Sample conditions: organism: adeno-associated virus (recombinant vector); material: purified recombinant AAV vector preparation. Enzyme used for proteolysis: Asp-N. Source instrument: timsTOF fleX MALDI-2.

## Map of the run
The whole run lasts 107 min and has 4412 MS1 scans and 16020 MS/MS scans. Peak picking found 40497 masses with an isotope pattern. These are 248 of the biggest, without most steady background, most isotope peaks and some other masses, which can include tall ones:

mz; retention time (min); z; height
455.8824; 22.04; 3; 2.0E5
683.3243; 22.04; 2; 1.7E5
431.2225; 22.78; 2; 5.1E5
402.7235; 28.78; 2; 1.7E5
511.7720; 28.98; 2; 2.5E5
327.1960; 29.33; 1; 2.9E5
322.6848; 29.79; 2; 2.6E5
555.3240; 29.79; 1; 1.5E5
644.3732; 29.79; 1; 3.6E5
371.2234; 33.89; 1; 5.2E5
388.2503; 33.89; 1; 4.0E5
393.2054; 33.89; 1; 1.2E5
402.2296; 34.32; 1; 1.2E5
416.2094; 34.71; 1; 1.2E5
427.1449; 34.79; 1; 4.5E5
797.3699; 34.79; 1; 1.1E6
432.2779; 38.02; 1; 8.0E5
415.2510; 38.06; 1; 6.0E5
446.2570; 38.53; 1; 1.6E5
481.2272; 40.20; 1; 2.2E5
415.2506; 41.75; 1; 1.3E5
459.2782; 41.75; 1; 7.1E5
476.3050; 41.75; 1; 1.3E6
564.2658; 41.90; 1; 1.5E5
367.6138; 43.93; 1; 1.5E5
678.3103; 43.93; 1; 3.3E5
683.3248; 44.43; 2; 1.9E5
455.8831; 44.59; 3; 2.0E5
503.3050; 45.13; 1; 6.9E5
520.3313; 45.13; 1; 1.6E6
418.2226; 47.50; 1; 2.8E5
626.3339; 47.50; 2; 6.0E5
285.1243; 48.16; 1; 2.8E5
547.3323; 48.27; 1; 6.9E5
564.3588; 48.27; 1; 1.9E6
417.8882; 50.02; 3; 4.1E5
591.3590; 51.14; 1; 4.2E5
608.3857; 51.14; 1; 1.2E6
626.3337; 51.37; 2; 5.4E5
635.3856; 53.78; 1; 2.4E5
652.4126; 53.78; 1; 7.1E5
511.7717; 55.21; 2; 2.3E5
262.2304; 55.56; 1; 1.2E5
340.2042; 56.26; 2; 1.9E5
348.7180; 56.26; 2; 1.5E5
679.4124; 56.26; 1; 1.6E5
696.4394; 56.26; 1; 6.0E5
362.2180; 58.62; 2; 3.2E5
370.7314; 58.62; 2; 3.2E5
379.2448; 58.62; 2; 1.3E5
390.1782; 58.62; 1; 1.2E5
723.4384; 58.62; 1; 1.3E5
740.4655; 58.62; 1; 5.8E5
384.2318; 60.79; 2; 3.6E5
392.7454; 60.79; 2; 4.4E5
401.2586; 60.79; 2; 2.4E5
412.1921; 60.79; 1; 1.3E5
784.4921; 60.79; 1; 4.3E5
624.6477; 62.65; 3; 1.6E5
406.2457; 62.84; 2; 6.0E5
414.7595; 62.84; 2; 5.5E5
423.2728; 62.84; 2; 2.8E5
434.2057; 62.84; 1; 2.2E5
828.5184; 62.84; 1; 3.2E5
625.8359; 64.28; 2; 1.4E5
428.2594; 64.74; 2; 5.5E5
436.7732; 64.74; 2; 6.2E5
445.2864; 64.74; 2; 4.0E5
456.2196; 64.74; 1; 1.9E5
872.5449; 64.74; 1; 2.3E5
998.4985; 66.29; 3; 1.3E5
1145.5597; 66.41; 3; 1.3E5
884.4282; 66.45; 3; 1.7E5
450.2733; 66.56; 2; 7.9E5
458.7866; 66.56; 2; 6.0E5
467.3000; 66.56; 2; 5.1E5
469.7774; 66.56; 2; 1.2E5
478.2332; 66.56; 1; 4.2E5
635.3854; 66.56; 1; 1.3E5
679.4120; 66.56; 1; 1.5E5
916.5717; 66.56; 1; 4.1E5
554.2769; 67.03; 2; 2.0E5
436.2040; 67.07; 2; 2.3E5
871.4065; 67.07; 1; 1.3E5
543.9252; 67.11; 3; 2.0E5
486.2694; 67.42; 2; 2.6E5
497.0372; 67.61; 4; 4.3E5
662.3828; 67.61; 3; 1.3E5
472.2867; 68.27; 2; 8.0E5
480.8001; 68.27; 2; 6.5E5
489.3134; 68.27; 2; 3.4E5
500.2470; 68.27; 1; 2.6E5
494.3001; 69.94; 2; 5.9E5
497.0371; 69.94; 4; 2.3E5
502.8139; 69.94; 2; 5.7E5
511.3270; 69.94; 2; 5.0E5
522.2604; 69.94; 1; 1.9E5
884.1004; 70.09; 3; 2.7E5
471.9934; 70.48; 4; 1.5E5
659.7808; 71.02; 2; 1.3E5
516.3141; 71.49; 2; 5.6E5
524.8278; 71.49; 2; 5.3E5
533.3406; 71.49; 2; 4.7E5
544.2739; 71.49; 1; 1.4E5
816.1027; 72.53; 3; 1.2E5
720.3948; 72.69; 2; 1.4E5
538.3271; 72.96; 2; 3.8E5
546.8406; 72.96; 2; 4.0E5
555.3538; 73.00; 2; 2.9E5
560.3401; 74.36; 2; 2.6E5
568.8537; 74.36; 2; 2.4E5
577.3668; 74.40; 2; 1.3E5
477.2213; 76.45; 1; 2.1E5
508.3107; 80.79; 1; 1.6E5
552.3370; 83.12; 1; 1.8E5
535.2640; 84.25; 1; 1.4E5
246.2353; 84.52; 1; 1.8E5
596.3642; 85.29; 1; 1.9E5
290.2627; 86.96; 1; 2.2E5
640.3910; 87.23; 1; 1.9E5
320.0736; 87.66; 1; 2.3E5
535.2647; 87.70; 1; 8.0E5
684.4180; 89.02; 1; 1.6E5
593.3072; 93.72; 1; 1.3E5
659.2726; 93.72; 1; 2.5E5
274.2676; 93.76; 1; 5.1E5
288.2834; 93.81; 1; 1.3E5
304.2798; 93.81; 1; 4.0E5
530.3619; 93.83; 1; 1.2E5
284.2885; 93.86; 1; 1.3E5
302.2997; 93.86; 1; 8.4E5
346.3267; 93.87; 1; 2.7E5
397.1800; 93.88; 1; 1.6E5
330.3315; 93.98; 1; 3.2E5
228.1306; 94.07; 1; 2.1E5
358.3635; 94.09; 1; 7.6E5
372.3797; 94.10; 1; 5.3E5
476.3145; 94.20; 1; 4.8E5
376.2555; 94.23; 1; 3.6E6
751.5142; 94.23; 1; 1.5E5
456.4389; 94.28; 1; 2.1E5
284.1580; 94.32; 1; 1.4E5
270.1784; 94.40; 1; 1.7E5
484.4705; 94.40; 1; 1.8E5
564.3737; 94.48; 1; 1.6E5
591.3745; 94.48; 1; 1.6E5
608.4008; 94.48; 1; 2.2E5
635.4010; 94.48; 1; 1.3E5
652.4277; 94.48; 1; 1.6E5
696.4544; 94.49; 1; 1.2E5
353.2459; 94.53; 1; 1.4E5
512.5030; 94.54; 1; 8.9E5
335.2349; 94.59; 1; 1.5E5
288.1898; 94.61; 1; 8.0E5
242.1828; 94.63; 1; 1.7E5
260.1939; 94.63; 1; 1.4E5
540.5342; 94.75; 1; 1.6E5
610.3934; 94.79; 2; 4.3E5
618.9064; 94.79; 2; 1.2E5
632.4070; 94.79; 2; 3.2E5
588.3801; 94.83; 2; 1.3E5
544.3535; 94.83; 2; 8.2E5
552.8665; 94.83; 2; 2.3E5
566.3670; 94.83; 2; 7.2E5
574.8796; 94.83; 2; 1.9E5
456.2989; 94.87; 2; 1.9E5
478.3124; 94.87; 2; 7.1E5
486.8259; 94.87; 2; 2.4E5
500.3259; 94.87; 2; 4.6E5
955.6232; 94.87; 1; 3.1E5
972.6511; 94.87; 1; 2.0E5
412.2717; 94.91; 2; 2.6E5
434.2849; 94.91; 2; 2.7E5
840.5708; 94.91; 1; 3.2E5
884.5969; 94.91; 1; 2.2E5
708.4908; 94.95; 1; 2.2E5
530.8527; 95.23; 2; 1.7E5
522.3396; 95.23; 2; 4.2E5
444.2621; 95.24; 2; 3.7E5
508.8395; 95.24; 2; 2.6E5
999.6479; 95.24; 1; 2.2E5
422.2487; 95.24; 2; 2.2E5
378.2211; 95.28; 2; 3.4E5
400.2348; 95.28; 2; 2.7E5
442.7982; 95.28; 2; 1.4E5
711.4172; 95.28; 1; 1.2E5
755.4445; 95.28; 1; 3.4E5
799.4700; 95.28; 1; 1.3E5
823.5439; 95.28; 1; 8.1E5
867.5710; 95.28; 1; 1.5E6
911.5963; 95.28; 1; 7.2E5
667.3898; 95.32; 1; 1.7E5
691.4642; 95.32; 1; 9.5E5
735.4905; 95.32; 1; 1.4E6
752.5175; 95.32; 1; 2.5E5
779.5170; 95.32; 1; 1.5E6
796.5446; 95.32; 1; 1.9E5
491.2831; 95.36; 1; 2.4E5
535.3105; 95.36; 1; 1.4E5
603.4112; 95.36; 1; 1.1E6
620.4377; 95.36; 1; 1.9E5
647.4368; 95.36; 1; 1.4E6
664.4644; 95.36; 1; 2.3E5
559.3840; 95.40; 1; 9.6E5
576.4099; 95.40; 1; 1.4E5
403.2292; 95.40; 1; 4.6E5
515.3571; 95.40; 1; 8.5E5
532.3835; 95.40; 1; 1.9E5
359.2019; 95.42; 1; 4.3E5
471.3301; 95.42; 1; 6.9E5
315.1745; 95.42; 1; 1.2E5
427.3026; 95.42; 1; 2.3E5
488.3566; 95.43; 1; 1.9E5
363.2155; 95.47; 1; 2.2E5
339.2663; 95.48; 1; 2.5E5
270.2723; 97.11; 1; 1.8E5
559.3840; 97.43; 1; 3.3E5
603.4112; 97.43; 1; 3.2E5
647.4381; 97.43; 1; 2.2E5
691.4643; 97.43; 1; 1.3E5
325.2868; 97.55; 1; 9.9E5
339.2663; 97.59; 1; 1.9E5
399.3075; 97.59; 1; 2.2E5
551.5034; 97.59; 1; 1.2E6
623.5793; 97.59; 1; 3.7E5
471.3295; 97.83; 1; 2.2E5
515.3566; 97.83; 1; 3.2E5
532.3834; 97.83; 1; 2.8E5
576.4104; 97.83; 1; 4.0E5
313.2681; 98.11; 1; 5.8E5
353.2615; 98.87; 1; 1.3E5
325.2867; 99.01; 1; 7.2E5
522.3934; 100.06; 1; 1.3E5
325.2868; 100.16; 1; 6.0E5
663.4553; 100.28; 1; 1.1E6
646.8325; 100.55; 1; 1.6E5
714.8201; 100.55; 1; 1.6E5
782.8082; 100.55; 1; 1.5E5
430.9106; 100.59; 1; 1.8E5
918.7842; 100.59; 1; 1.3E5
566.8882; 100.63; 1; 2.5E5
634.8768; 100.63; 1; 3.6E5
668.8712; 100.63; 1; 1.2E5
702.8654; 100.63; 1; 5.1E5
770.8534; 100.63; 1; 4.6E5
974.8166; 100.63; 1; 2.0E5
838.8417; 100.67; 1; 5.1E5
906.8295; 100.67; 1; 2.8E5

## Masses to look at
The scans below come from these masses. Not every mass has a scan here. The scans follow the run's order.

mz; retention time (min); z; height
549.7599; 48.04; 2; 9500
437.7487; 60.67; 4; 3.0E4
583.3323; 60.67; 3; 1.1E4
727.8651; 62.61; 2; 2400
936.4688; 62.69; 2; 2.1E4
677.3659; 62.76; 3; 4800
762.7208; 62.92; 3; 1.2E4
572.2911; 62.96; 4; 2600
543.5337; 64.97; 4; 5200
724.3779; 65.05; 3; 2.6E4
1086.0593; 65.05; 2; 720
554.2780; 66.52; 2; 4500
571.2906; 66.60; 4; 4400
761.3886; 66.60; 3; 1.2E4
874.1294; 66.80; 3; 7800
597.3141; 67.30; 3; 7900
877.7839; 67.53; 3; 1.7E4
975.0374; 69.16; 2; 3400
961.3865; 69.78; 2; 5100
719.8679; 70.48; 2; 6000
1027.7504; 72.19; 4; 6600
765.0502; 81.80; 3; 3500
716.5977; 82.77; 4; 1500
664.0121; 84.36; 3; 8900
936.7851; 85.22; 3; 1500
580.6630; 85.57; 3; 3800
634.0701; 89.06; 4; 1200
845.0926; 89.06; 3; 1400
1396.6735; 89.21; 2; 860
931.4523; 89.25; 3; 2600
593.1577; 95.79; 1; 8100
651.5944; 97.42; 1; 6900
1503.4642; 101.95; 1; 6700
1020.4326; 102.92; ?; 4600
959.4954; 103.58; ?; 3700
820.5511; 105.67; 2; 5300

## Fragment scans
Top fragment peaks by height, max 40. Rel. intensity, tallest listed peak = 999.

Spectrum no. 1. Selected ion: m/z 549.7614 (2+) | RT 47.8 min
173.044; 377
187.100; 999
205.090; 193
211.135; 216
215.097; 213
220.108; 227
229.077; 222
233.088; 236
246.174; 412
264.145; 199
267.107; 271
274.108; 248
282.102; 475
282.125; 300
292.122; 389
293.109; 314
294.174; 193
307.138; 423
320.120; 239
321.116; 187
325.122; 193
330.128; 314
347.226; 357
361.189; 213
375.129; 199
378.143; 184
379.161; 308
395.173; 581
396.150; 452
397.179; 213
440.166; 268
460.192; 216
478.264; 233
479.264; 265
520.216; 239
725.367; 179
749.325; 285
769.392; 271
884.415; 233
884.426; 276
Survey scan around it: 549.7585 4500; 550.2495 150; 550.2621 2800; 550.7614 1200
Proposed peptides: {"DVDGAYMTKV": 0.90}
Assigned peaks: 330.128 (b3), 347.226 (y3), 478.264 (y4), 769.392 (y7), 884.415 (y8)

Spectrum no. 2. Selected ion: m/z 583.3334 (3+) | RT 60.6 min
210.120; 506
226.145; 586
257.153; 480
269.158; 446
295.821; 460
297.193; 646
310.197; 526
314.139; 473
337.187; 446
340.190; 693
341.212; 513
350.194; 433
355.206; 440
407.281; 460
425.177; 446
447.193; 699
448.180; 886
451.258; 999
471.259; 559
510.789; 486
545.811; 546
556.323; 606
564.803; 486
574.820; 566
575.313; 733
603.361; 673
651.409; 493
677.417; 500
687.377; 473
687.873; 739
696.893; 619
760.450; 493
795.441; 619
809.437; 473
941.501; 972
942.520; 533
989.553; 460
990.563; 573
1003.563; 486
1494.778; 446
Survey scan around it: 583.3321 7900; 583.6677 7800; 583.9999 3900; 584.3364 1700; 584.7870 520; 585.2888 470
Proposed peptides: {"DLKPGAPKPKANQQKQ": 0.60}
Assigned peaks: 340.190 (b7^2+), 471.259 (y8^2+), 575.313 (y10-NH3^2+), 687.873 (y13-NH3^2+), 760.450 (y14^2+), 941.501 (y8)

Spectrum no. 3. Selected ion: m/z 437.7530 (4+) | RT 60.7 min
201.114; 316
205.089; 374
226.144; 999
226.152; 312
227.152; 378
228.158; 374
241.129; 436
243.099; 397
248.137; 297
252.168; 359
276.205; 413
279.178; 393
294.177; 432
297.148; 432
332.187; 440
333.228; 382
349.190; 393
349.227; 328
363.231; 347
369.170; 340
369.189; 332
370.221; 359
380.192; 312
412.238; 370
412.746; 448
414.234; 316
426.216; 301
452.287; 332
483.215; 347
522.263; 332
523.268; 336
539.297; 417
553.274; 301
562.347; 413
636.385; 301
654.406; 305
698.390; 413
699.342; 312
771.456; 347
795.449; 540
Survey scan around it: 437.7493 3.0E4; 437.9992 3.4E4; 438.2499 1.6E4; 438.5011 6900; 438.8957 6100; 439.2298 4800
Proposed peptides: {"DLKPGAPKPKANQQKQ": 0.60}
Assigned peaks: 699.342 (y6-NH3)

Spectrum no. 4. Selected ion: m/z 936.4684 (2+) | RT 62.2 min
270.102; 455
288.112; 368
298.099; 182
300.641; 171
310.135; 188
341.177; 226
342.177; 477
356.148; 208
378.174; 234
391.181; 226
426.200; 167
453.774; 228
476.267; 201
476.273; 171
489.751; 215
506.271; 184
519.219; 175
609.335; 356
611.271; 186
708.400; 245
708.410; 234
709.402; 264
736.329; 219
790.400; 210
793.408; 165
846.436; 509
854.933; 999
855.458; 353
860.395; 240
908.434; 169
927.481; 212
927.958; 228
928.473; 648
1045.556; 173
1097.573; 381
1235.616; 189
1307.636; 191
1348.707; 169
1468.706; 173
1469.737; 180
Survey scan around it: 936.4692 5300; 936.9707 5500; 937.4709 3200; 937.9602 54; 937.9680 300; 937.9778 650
Proposed peptides: {"PEESSPRRTPQSIPYQ": 0.60}
Assigned peaks: 310.135 (y2), 356.148 (b3), 854.933 (b15-NH3^2+), 927.958 (precursor-NH3^2+)

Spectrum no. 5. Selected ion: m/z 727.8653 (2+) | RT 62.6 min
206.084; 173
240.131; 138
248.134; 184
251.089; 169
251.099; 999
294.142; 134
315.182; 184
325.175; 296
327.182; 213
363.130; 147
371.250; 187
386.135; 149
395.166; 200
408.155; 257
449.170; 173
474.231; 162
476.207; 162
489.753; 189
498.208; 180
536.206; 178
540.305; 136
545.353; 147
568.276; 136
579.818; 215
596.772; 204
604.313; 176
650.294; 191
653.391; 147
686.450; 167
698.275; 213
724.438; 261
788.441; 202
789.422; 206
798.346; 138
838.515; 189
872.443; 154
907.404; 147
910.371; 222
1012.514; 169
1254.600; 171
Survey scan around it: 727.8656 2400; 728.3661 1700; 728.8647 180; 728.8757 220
Proposed peptides: {"DYQELM(+15.99)NTKLAL": 0.60}
Assigned peaks: 251.099 (a2), 363.130 (internal M(+15.99)NT), 536.206 (b4), 579.818 (y10-H2O^2+), 788.441 (y7-H2O), 789.422 (y7-NH3), 910.371 (b7)

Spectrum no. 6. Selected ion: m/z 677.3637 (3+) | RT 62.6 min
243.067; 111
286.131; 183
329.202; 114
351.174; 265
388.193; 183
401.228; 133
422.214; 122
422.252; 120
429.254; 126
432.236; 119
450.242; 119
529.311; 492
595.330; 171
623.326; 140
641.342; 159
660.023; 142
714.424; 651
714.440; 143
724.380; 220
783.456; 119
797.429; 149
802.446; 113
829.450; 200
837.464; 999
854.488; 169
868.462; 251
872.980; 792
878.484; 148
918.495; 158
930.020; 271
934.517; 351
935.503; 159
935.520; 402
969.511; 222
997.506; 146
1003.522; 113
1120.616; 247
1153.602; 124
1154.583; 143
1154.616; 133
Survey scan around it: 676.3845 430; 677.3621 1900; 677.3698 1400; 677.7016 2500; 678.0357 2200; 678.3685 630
Proposed peptides: none found

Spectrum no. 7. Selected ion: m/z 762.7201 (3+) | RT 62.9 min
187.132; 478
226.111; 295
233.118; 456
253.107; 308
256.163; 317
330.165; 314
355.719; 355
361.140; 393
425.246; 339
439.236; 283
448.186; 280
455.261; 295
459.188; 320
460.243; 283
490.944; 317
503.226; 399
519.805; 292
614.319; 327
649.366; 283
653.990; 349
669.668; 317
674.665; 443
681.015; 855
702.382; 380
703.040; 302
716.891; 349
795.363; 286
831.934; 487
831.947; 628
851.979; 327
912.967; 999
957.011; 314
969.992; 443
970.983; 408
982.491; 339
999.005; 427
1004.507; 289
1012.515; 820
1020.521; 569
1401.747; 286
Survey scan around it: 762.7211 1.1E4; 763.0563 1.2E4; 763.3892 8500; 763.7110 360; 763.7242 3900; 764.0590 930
Proposed peptides: {"DKKGPAAIQKNYSPYYNTID": 0.90}
Assigned peaks: 330.165 (y3-H2O), 455.261 (b9^2+), 912.967 (b16^2+), 969.992 (b17^2+), 1020.521 (b18^2+), 1401.747 (b13)

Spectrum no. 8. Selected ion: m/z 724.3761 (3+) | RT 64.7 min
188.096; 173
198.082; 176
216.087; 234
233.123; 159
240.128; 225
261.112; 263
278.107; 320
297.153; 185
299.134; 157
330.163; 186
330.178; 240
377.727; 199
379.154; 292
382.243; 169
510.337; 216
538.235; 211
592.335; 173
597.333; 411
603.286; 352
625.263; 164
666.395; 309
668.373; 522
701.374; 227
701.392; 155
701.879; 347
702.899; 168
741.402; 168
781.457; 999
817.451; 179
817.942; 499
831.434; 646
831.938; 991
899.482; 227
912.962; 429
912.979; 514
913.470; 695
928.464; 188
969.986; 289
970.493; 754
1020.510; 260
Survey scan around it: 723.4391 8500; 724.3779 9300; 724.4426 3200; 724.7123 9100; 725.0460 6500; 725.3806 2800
Relative to scan 7, this peptide measures about 115.03 Da lighter. Shared peaks include that scan's b16^2+, b17^2+ and b18^2+.
Proposed peptides: {"DKKGPAAIQKNYSPYYNTI": 0.90}
Assigned peaks: 297.153 (internal GPAA), 330.163 (y3-NH3), 597.333 (b6), 668.373 (b7), 701.374 (b13^2+), 701.879 (b13^2+ 13C), 781.457 (b8), 831.434 (b15^2+), 831.938 (b15^2+ 13C), 912.962 (b16^2+), 913.470 (b16^2+ 13C), 969.986 (b17^2+), 1020.510 (b18^2+)

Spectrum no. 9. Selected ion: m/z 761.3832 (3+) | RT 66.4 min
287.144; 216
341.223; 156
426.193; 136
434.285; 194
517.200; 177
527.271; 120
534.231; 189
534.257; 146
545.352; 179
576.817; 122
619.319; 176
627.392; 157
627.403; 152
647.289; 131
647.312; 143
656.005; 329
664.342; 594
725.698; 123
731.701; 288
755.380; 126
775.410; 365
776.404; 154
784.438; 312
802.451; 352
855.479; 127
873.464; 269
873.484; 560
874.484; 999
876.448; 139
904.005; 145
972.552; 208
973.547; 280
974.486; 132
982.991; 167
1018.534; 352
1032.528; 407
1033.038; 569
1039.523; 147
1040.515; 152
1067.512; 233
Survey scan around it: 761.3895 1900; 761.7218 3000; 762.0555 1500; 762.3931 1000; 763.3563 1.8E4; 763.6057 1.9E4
Proposed peptides: {"DDFRLKYENEVALRQSVEA": 0.99}
Assigned peaks: 517.200 (b4-NH3), 534.231 (b4), 534.257 (b8^2+), 545.352 (internal FRLK), 619.319 (a5), 647.289 (b10-NH3^2+), 647.312 (b5), 755.380 (precursor-H2O^3+), 775.410 (b6), 784.438 (y7-H2O), 802.451 (y7), 855.479 (y8-H2O), 873.484 (y8), 972.552 (y9), 974.486 (b16-NH3^2+), 982.991 (b16^2+), 1032.528 (b17^2+), 1033.038 (b17^2+ 13C), 1039.523 (a8), 1067.512 (b8)

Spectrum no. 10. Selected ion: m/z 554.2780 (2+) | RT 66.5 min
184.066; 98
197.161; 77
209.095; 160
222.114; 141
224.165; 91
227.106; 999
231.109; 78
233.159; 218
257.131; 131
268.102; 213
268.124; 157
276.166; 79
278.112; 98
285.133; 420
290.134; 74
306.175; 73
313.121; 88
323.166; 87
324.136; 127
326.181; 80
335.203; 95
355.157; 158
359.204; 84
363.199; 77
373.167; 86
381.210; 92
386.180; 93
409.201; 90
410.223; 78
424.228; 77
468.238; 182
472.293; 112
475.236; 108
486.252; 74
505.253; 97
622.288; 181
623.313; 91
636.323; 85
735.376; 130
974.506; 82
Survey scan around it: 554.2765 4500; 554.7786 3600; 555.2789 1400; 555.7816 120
Proposed peptides: {"DEKLFTFHA": 0.90}
Assigned peaks: 355.157 (b3-H2O), 373.167 (b3), 468.238 (b4-H2O), 475.236 (y4), 486.252 (b4), 622.288 (y5), 735.376 (y6), 974.506 (y8-H2O)

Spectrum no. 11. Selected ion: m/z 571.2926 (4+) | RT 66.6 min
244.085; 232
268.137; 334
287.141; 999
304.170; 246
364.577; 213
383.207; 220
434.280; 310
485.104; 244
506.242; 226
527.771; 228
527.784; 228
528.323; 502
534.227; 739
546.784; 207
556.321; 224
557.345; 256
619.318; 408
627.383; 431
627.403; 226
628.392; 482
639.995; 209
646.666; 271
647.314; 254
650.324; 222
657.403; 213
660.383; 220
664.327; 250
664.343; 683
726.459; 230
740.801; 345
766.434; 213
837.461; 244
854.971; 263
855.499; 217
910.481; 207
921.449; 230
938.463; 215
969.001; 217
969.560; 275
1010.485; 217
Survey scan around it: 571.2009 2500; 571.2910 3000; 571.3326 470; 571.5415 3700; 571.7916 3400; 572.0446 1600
Proposed peptides: {"DDFRLKYENEVALRQSVEA": 0.60}
Assigned peaks: 534.227 (b4), 619.318 (a5), 647.314 (b5), 664.327 (y12-NH3^2+), 910.481 (a7), 921.449 (b7-NH3), 938.463 (b7)

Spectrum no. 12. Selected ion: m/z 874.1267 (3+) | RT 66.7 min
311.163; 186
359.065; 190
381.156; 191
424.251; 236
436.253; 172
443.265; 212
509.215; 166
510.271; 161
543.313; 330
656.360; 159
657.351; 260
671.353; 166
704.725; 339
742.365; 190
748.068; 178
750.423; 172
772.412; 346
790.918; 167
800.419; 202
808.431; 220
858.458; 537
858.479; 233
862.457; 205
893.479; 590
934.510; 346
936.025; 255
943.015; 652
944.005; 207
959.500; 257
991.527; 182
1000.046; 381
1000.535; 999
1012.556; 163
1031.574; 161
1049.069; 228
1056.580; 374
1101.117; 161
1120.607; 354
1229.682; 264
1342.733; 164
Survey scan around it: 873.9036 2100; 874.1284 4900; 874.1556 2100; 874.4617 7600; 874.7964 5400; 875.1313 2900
Proposed peptides: {"EIKATNPVATERFGTVAVNLQSSST": 0.90}
Assigned peaks: 381.156 (y4), 424.251 (b4-H2O), 509.215 (y5), 543.313 (b5), 657.351 (b6), 808.431 (b15^2+), 893.479 (b17^2+), 934.510 (b18-NH3^2+), 943.015 (b18^2+), 991.527 (b19-NH3^2+), 1000.046 (b19^2+), 1056.580 (b20^2+), 1120.607 (b21^2+)

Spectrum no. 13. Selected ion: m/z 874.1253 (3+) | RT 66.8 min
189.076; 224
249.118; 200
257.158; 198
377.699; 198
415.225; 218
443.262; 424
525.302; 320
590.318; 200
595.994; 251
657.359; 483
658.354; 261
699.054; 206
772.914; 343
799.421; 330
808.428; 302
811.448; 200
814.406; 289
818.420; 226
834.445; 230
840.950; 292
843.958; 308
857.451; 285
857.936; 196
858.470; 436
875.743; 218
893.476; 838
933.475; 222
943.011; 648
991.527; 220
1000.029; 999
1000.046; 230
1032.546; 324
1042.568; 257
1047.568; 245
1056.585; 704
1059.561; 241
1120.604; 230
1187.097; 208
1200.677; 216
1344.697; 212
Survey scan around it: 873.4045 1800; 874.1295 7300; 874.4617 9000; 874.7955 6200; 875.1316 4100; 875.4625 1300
The same precursor as scan 12 and at about the same time. Shared peaks include scan 12's b6, b15^2+, b17^2+, b18^2+, b19^2+, b20^2+ and b21^2+.
Proposed peptides: {"EIKATNPVATERFGTVAVNLQSSST": 0.90}
Assigned peaks: 525.302 (b5-H2O), 657.359 (b6), 799.421 (b15-H2O^2+), 808.428 (b15^2+), 893.476 (b17^2+), 943.011 (b18^2+), 991.527 (b19-NH3^2+), 1000.029 (b19^2+), 1047.568 (b20-H2O^2+), 1056.585 (b20^2+), 1120.604 (b21^2+)

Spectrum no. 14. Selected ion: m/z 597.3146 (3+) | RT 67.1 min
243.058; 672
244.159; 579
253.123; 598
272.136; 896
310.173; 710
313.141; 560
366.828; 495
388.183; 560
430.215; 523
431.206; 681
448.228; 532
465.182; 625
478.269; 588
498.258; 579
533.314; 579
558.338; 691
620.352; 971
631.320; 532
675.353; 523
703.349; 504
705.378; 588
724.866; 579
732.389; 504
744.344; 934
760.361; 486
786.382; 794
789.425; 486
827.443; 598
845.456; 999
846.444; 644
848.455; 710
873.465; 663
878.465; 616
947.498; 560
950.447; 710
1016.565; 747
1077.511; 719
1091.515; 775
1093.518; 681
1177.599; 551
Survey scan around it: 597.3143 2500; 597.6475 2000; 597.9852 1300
Proposed peptides: {"DLLFSRGSPAGMSVQPK": 0.35}
Assigned peaks: 430.215 (b8-NH3^2+), 724.866 (y14^2+), 789.425 (b7)

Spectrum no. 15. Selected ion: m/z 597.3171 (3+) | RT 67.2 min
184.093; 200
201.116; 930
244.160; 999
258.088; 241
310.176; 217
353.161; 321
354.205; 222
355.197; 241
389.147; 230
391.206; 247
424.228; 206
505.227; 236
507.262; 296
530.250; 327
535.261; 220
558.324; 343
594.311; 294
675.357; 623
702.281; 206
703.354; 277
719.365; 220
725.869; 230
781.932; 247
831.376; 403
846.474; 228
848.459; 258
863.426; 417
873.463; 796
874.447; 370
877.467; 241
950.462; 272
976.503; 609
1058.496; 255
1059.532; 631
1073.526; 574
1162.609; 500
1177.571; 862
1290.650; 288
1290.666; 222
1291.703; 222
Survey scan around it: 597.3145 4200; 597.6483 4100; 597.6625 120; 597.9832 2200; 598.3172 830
Proposed peptides: {"DLLFSRGSPAGMSVQPK": 0.60}
Assigned peaks: 355.197 (y3-NH3), 558.324 (y5)

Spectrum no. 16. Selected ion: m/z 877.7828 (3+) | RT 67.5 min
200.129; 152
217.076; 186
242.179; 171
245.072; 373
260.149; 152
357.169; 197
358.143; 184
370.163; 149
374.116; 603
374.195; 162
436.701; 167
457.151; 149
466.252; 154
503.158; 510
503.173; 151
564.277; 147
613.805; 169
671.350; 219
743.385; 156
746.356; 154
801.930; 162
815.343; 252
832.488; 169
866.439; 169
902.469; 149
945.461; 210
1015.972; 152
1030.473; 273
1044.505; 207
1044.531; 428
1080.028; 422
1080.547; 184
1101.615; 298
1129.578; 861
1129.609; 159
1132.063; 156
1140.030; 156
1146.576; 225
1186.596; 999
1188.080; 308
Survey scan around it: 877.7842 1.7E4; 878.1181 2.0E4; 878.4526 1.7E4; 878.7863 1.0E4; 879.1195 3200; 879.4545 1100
Proposed peptides: {"DEEEIKATNPVATERFGTVAVNLQ": 0.90}
Assigned peaks: 374.116 (b3), 503.158 (b4), 613.805 (b11^2+), 1030.473 (b9), 1044.505 (b19^2+), 1080.028 (b20^2+), 1129.578 (b21^2+), 1129.609 (y21^2+), 1186.596 (b22^2+)

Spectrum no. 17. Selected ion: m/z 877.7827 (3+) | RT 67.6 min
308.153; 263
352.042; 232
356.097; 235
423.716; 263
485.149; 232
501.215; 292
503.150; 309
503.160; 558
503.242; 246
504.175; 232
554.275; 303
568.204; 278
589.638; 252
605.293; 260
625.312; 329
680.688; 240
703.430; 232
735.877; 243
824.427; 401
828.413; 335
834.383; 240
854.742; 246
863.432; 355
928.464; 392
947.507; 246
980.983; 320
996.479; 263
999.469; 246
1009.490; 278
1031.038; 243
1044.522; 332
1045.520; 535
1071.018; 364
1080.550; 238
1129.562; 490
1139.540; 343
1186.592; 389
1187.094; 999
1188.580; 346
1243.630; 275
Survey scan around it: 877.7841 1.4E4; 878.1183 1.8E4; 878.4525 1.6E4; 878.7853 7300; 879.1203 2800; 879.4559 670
Same precursor as scan 16 and at about the same time. The peaks in common include scan 16's b4, b19^2+, b21^2+ and b22^2+.
Proposed peptides: {"DEEEIKATNPVATERFGTVAVNLQ": 0.60}
Assigned peaks: 485.149 (b4-H2O), 501.215 (internal EEEI), 503.160 (b4), 605.293 (b11-NH3^2+), 1044.522 (b19^2+), 1071.018 (b20-H2O^2+), 1129.562 (b21^2+), 1186.592 (b22^2+), 1187.094 (b22^2+ 13C)

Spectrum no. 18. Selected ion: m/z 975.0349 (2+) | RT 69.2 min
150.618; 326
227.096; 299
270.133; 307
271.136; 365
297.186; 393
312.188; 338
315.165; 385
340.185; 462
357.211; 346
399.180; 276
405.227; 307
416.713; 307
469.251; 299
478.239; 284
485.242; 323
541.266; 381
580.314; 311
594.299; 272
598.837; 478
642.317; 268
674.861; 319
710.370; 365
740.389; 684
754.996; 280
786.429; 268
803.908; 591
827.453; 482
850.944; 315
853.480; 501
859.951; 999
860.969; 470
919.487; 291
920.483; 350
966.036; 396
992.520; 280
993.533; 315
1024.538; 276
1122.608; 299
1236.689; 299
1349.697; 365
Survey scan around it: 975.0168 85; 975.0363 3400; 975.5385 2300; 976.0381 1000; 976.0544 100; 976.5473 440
Proposed peptides: {"IPGGLSEAKPATPEIQEIV": 0.60}
Assigned peaks: 315.165 (internal GGLS), 340.185 (internal PEI), 541.266 (internal PGGLSE), 674.861 (b14^2+), 710.370 (internal PEIQEI), 786.429 (b16-H2O^2+), 827.453 (y7), 850.944 (b17-H2O^2+), 853.480 (b9), 859.951 (b17^2+), 860.969 (y17-H2O^2+), 966.036 (precursor-H2O^2+), 1122.608 (b12)

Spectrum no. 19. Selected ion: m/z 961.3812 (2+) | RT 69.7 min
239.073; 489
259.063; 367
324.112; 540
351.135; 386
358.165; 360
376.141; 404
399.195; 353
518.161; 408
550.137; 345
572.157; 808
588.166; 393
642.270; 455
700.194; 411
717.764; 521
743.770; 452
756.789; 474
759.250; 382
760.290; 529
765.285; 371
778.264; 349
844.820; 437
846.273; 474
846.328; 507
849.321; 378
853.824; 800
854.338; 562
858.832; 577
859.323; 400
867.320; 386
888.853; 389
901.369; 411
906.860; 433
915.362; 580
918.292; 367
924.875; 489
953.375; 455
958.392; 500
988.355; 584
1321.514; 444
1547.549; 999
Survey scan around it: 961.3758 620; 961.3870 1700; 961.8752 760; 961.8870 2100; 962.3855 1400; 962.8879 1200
Proposed peptides: {"DGVGNASGNWHC[+45.9877]DSTWLG": 0.60}
Assigned peaks: 765.285 (b15-H2O^2+), 867.320 (b16^2+), 915.362 (b17-NH3^2+), 958.392 (b10), 1321.514 (y11), 1547.549 (b15)

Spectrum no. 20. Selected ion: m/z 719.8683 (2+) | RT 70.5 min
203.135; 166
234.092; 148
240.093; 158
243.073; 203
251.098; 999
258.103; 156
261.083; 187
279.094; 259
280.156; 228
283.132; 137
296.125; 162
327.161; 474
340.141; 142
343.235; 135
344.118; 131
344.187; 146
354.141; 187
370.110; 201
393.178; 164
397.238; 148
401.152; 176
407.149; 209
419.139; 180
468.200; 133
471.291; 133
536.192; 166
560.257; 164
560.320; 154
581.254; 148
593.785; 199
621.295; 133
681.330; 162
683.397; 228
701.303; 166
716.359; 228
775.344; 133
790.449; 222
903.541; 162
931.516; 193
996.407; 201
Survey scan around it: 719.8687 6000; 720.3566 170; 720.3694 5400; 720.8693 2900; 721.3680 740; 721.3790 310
Proposed peptides: {"DYQELMNTKLAL": 0.90}
Assigned peaks: 203.135 (y2), 251.098 (a2), 261.083 (b2-H2O), 279.094 (b2), 344.187 (internal NTK), 407.149 (b3), 536.192 (b4), 790.449 (y7), 903.541 (y8)

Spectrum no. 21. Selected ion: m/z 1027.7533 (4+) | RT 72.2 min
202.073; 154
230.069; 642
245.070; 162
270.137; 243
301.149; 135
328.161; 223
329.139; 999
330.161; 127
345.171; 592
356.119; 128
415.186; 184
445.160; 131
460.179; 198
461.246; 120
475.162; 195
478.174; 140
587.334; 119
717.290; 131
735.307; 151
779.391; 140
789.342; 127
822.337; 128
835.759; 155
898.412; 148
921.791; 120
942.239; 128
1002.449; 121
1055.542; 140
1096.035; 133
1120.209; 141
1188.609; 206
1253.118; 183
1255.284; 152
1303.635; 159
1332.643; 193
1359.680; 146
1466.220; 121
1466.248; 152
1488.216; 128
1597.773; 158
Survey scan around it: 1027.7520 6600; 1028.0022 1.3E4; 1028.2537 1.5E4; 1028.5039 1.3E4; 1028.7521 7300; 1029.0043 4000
Proposed peptides: {"DNVMITDEEEIKATNPVATERFGTVAVNLQSSSTDPATG": 0.60}
Assigned peaks: 301.149 (a3), 329.139 (b3), 330.161 (internal ITD), 345.171 (y4), 460.179 (b4), 475.162 (internal TDEE), 717.290 (y8-H2O), 735.307 (y8), 789.342 (b7), 822.337 (y9), 1096.035 (y22-H2O^2+), 1255.284 (b35^3+), 1466.220 (b27^2+)

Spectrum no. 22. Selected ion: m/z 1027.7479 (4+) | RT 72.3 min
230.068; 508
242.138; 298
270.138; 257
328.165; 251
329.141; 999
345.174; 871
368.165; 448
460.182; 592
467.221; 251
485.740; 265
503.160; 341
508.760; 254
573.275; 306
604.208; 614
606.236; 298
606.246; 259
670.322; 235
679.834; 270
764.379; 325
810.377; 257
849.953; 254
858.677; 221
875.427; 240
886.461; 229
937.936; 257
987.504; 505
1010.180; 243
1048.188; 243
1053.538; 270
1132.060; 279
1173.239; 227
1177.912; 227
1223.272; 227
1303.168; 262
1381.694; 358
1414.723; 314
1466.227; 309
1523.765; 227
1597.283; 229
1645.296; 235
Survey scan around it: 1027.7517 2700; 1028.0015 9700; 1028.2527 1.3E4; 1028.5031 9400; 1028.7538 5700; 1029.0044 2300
Proposed peptides: {"DNVMITDEEEIKATNPVATERFGTVAVNLQSSSTDPATG": 0.60}
Assigned peaks: 329.141 (b3), 345.174 (y4), 460.182 (b4), 503.160 (internal DEEE), 573.275 (b5), 1053.538 (b29^3+), 1466.227 (b27^2+)

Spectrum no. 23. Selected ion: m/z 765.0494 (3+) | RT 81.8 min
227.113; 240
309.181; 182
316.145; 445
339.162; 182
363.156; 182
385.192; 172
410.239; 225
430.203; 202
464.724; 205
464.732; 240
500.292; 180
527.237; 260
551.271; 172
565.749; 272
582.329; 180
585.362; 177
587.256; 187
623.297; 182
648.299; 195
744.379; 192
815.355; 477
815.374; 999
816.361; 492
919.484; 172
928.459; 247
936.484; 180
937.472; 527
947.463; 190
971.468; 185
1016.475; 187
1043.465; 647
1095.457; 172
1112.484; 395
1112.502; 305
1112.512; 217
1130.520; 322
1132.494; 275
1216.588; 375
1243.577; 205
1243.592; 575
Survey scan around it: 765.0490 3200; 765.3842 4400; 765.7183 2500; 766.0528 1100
Proposed peptides: {"DNNRSLDLDSIIAEVKAQYE": 0.90}
Assigned peaks: 464.732 (b8^2+), 565.749 (b10^2+), 582.329 (y10^2+), 587.256 (b5), 815.374 (b7), 919.484 (b17-NH3^2+), 928.459 (b8), 937.472 (y8), 1043.465 (b9), 1112.502 (b10-H2O), 1130.520 (b10), 1243.592 (b11)

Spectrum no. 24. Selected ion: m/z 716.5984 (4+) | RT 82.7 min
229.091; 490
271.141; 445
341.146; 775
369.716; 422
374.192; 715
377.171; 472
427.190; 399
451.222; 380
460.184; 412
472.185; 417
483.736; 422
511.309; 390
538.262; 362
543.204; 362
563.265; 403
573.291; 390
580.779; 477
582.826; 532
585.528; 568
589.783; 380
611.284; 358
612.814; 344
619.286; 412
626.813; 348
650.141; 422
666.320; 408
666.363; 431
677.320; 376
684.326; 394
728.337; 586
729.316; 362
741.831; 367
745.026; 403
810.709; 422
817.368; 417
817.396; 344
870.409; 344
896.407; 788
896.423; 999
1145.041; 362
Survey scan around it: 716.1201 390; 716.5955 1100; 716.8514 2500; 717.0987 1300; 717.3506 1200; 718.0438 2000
Proposed peptides: {"DDKDKFFPMSGVMIFGKESAGASNTAL": 0.60}
Assigned peaks: 341.146 (b3-H2O), 626.813 (y13^2+), 684.326 (b12^2+), 896.407 (b7)

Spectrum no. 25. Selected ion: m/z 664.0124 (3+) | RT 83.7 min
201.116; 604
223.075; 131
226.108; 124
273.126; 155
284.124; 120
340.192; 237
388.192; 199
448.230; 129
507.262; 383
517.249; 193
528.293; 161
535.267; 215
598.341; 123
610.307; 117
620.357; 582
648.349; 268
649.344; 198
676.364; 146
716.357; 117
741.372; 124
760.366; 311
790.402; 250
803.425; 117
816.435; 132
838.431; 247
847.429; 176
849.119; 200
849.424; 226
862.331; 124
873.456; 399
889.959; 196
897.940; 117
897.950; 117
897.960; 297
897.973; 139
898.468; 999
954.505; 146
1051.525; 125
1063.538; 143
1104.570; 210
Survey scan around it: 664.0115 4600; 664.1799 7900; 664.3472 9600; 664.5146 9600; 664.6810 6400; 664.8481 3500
Proposed peptides: {"M(+15.99)KYVFYLGVLAGTFFFA": 0.60}
Assigned peaks: 760.366 (y7), 873.456 (y8), 954.505 (y9-H2O)

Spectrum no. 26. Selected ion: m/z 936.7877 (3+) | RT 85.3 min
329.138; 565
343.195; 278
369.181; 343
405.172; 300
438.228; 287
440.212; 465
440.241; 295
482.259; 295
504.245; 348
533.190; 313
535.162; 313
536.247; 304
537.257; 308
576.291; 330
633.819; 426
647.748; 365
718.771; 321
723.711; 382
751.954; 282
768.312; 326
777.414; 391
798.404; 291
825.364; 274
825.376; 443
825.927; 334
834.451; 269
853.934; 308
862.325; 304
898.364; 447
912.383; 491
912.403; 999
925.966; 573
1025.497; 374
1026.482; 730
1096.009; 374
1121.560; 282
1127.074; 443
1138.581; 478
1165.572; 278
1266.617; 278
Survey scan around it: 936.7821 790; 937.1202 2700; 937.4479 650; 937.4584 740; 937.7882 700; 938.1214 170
Proposed peptides: {"DVNVEM(+15.99)NAAPGVDLTQLLNNMRSQY": 0.55, "DVNVEMNAAP(+15.99)GVDLTQLLNNMRSQY": 0.05}
Assigned peaks (first sequence): 369.181 (internal PGVD), 504.245 (y8-H2O^2+), 536.247 (y4-NH3), 633.819 (y10^2+), 798.404 (y13^2+), 825.376 (b8-CH4SO), 912.403 (y7), 1025.497 (y8), 1121.560 (y9-NH3), 1138.581 (y9), 1266.617 (y10)

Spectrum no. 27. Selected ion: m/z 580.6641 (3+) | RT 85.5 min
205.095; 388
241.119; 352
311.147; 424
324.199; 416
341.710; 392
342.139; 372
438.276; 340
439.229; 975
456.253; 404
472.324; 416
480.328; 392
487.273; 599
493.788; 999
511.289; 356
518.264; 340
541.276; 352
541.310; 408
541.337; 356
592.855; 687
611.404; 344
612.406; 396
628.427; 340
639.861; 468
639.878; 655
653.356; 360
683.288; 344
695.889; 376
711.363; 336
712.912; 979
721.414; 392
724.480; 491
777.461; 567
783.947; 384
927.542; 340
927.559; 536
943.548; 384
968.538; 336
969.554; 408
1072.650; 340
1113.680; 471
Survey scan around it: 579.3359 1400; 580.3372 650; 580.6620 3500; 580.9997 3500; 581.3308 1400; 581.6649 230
Proposed peptides: {"DALQQAKEDLARLLR": 0.90}
Assigned peaks: 592.855 (y10^2+), 611.404 (y5-NH3), 628.427 (y5), 724.480 (y6-NH3), 777.461 (y13^2+), 968.538 (y8-NH3), 1113.680 (y9)

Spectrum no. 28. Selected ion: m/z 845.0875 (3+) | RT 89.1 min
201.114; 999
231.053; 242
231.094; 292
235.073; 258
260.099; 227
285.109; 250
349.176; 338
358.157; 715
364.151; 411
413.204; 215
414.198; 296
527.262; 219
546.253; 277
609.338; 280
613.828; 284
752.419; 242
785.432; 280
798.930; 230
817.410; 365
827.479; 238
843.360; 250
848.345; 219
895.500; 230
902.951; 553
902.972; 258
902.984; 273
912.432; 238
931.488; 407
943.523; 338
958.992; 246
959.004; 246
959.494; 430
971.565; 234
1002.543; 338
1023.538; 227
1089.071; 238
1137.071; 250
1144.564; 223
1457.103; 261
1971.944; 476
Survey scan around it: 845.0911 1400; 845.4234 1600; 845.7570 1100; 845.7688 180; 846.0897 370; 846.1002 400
Proposed peptides: {"DLEMQIESLTEELAYLKKNHE": 0.90}
Assigned peaks: 358.157 (b3), 527.262 (y4), 613.828 (y10-H2O^2+), 785.432 (y13-H2O^2+), 931.488 (y7), 959.004 (y16^2+), 1002.543 (y8), 1144.564 (y19-NH3^2+)

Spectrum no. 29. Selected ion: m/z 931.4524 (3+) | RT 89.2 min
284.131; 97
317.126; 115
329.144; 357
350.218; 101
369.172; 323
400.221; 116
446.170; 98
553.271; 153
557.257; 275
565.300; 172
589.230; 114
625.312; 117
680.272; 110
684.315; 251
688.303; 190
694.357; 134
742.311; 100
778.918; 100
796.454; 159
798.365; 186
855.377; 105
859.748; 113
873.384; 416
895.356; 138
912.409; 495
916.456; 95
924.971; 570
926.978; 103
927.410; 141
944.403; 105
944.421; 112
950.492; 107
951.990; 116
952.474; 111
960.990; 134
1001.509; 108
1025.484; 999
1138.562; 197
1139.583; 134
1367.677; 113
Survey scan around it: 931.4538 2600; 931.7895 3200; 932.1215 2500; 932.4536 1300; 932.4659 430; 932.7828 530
Proposed peptides: {"DVNVEMNAAPGVDLTQLLNNMRSQY": 0.99}
Assigned peaks: 329.144 (b3), 446.170 (internal EMNA), 553.271 (y4), 557.257 (b5), 625.312 (y10-NH3^2+), 684.315 (y5), 688.303 (b6), 798.365 (y6), 855.377 (b8-H2O), 873.384 (b8), 895.356 (y7-NH3), 912.409 (y7), 916.456 (y16-NH3^2+), 924.971 (y16^2+), 944.421 (b9), 951.990 (y17-NH3^2+), 1025.484 (y8), 1138.562 (y9), 1367.677 (y11)

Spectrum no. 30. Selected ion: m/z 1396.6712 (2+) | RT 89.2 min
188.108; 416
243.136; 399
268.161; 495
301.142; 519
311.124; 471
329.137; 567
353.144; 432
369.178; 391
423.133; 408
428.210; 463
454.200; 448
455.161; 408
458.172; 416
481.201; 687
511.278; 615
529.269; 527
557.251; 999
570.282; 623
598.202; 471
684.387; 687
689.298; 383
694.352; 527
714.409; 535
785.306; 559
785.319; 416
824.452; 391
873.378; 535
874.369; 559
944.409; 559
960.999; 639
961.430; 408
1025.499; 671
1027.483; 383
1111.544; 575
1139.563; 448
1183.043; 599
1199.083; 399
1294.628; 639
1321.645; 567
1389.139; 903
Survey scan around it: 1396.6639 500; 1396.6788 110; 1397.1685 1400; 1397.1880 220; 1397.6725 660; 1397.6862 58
Same neutral mass as scan 29, at another charge and at about the same time. Recurring here: scan 29's b5, b8, b9 and y8.
Proposed peptides: {"DVNVEMNAAPGVDLTQLLNNMRSQY": 0.60}
Assigned peaks: 428.210 (b4), 557.251 (b5), 785.319 (b7-NH3), 873.378 (b8), 944.409 (b9), 1025.499 (y8), 1183.043 (y21^2+)

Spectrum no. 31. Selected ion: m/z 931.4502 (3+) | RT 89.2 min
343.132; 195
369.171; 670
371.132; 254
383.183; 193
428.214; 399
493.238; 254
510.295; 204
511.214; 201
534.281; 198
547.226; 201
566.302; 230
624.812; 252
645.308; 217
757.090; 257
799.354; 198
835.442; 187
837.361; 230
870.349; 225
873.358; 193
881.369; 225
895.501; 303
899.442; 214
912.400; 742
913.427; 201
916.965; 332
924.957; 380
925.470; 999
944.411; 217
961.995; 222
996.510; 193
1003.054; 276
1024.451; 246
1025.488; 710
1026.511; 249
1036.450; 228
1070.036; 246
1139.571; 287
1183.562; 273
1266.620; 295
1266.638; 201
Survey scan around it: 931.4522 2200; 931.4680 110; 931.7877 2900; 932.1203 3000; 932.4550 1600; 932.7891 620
Same precursor as scan 29 and at about the same time. Recurring here: scan 29's b9, y7, y8 and y16^2+.
Proposed peptides: {"DVNVEMNAAPGVDLTQLLNNMRSQY": 0.60}
Assigned peaks: 428.214 (b4), 624.812 (y10-H2O^2+), 912.400 (y7), 924.957 (y16^2+), 944.411 (b9), 1024.451 (b10-NH3), 1025.488 (y8), 1266.620 (y10)

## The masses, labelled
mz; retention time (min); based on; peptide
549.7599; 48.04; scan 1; DVDGAYMTKV
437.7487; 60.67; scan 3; DLKPGAPKPKANQQKQ (uncertain)
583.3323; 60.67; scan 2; DLKPGAPKPKANQQKQ (uncertain)
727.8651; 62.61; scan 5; DYQELM(+15.99)NTKLAL (uncertain)
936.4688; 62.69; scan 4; PEESSPRRTPQSIPYQ (uncertain)
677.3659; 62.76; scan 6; not assigned
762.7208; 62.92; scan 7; DKKGPAAIQKNYSPYYNTID
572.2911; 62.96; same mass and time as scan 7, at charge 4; DKKGPAAIQKNYSPYYNTID
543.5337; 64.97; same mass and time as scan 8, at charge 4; DKKGPAAIQKNYSPYYNTI
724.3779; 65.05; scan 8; DKKGPAAIQKNYSPYYNTI
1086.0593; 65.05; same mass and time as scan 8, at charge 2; DKKGPAAIQKNYSPYYNTI
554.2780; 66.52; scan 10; DEKLFTFHA
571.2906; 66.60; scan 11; DDFRLKYENEVALRQSVEA (uncertain)
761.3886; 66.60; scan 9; DDFRLKYENEVALRQSVEA
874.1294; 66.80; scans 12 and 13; EIKATNPVATERFGTVAVNLQSSST
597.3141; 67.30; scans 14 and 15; DLLFSRGSPAGMSVQPK (uncertain)
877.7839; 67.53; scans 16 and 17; DEEEIKATNPVATERFGTVAVNLQ
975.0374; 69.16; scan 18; IPGGLSEAKPATPEIQEIV (uncertain)
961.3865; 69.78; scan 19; DGVGNASGNWHC[+45.9877]DSTWLG (uncertain)
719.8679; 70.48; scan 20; DYQELMNTKLAL
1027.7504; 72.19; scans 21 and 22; DNVMITDEEEIKATNPVATERFGTVAVNLQSSSTDPATG (uncertain)
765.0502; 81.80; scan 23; DNNRSLDLDSIIAEVKAQYE
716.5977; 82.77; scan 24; DDKDKFFPMSGVMIFGKESAGASNTAL (uncertain)
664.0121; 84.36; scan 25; M(+15.99)KYVFYLGVLAGTFFFA (uncertain)
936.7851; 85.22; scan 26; DVNVEM(+15.99)NAAPGVDLTQLLNNMRSQY (uncertain)
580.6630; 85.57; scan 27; DALQQAKEDLARLLR
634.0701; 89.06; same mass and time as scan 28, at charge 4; DLEMQIESLTEELAYLKKNHE
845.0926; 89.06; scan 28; DLEMQIESLTEELAYLKKNHE
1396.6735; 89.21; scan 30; DVNVEMNAAPGVDLTQLLNNMRSQY (uncertain)
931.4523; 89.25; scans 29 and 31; DVNVEMNAAPGVDLTQLLNNMRSQY
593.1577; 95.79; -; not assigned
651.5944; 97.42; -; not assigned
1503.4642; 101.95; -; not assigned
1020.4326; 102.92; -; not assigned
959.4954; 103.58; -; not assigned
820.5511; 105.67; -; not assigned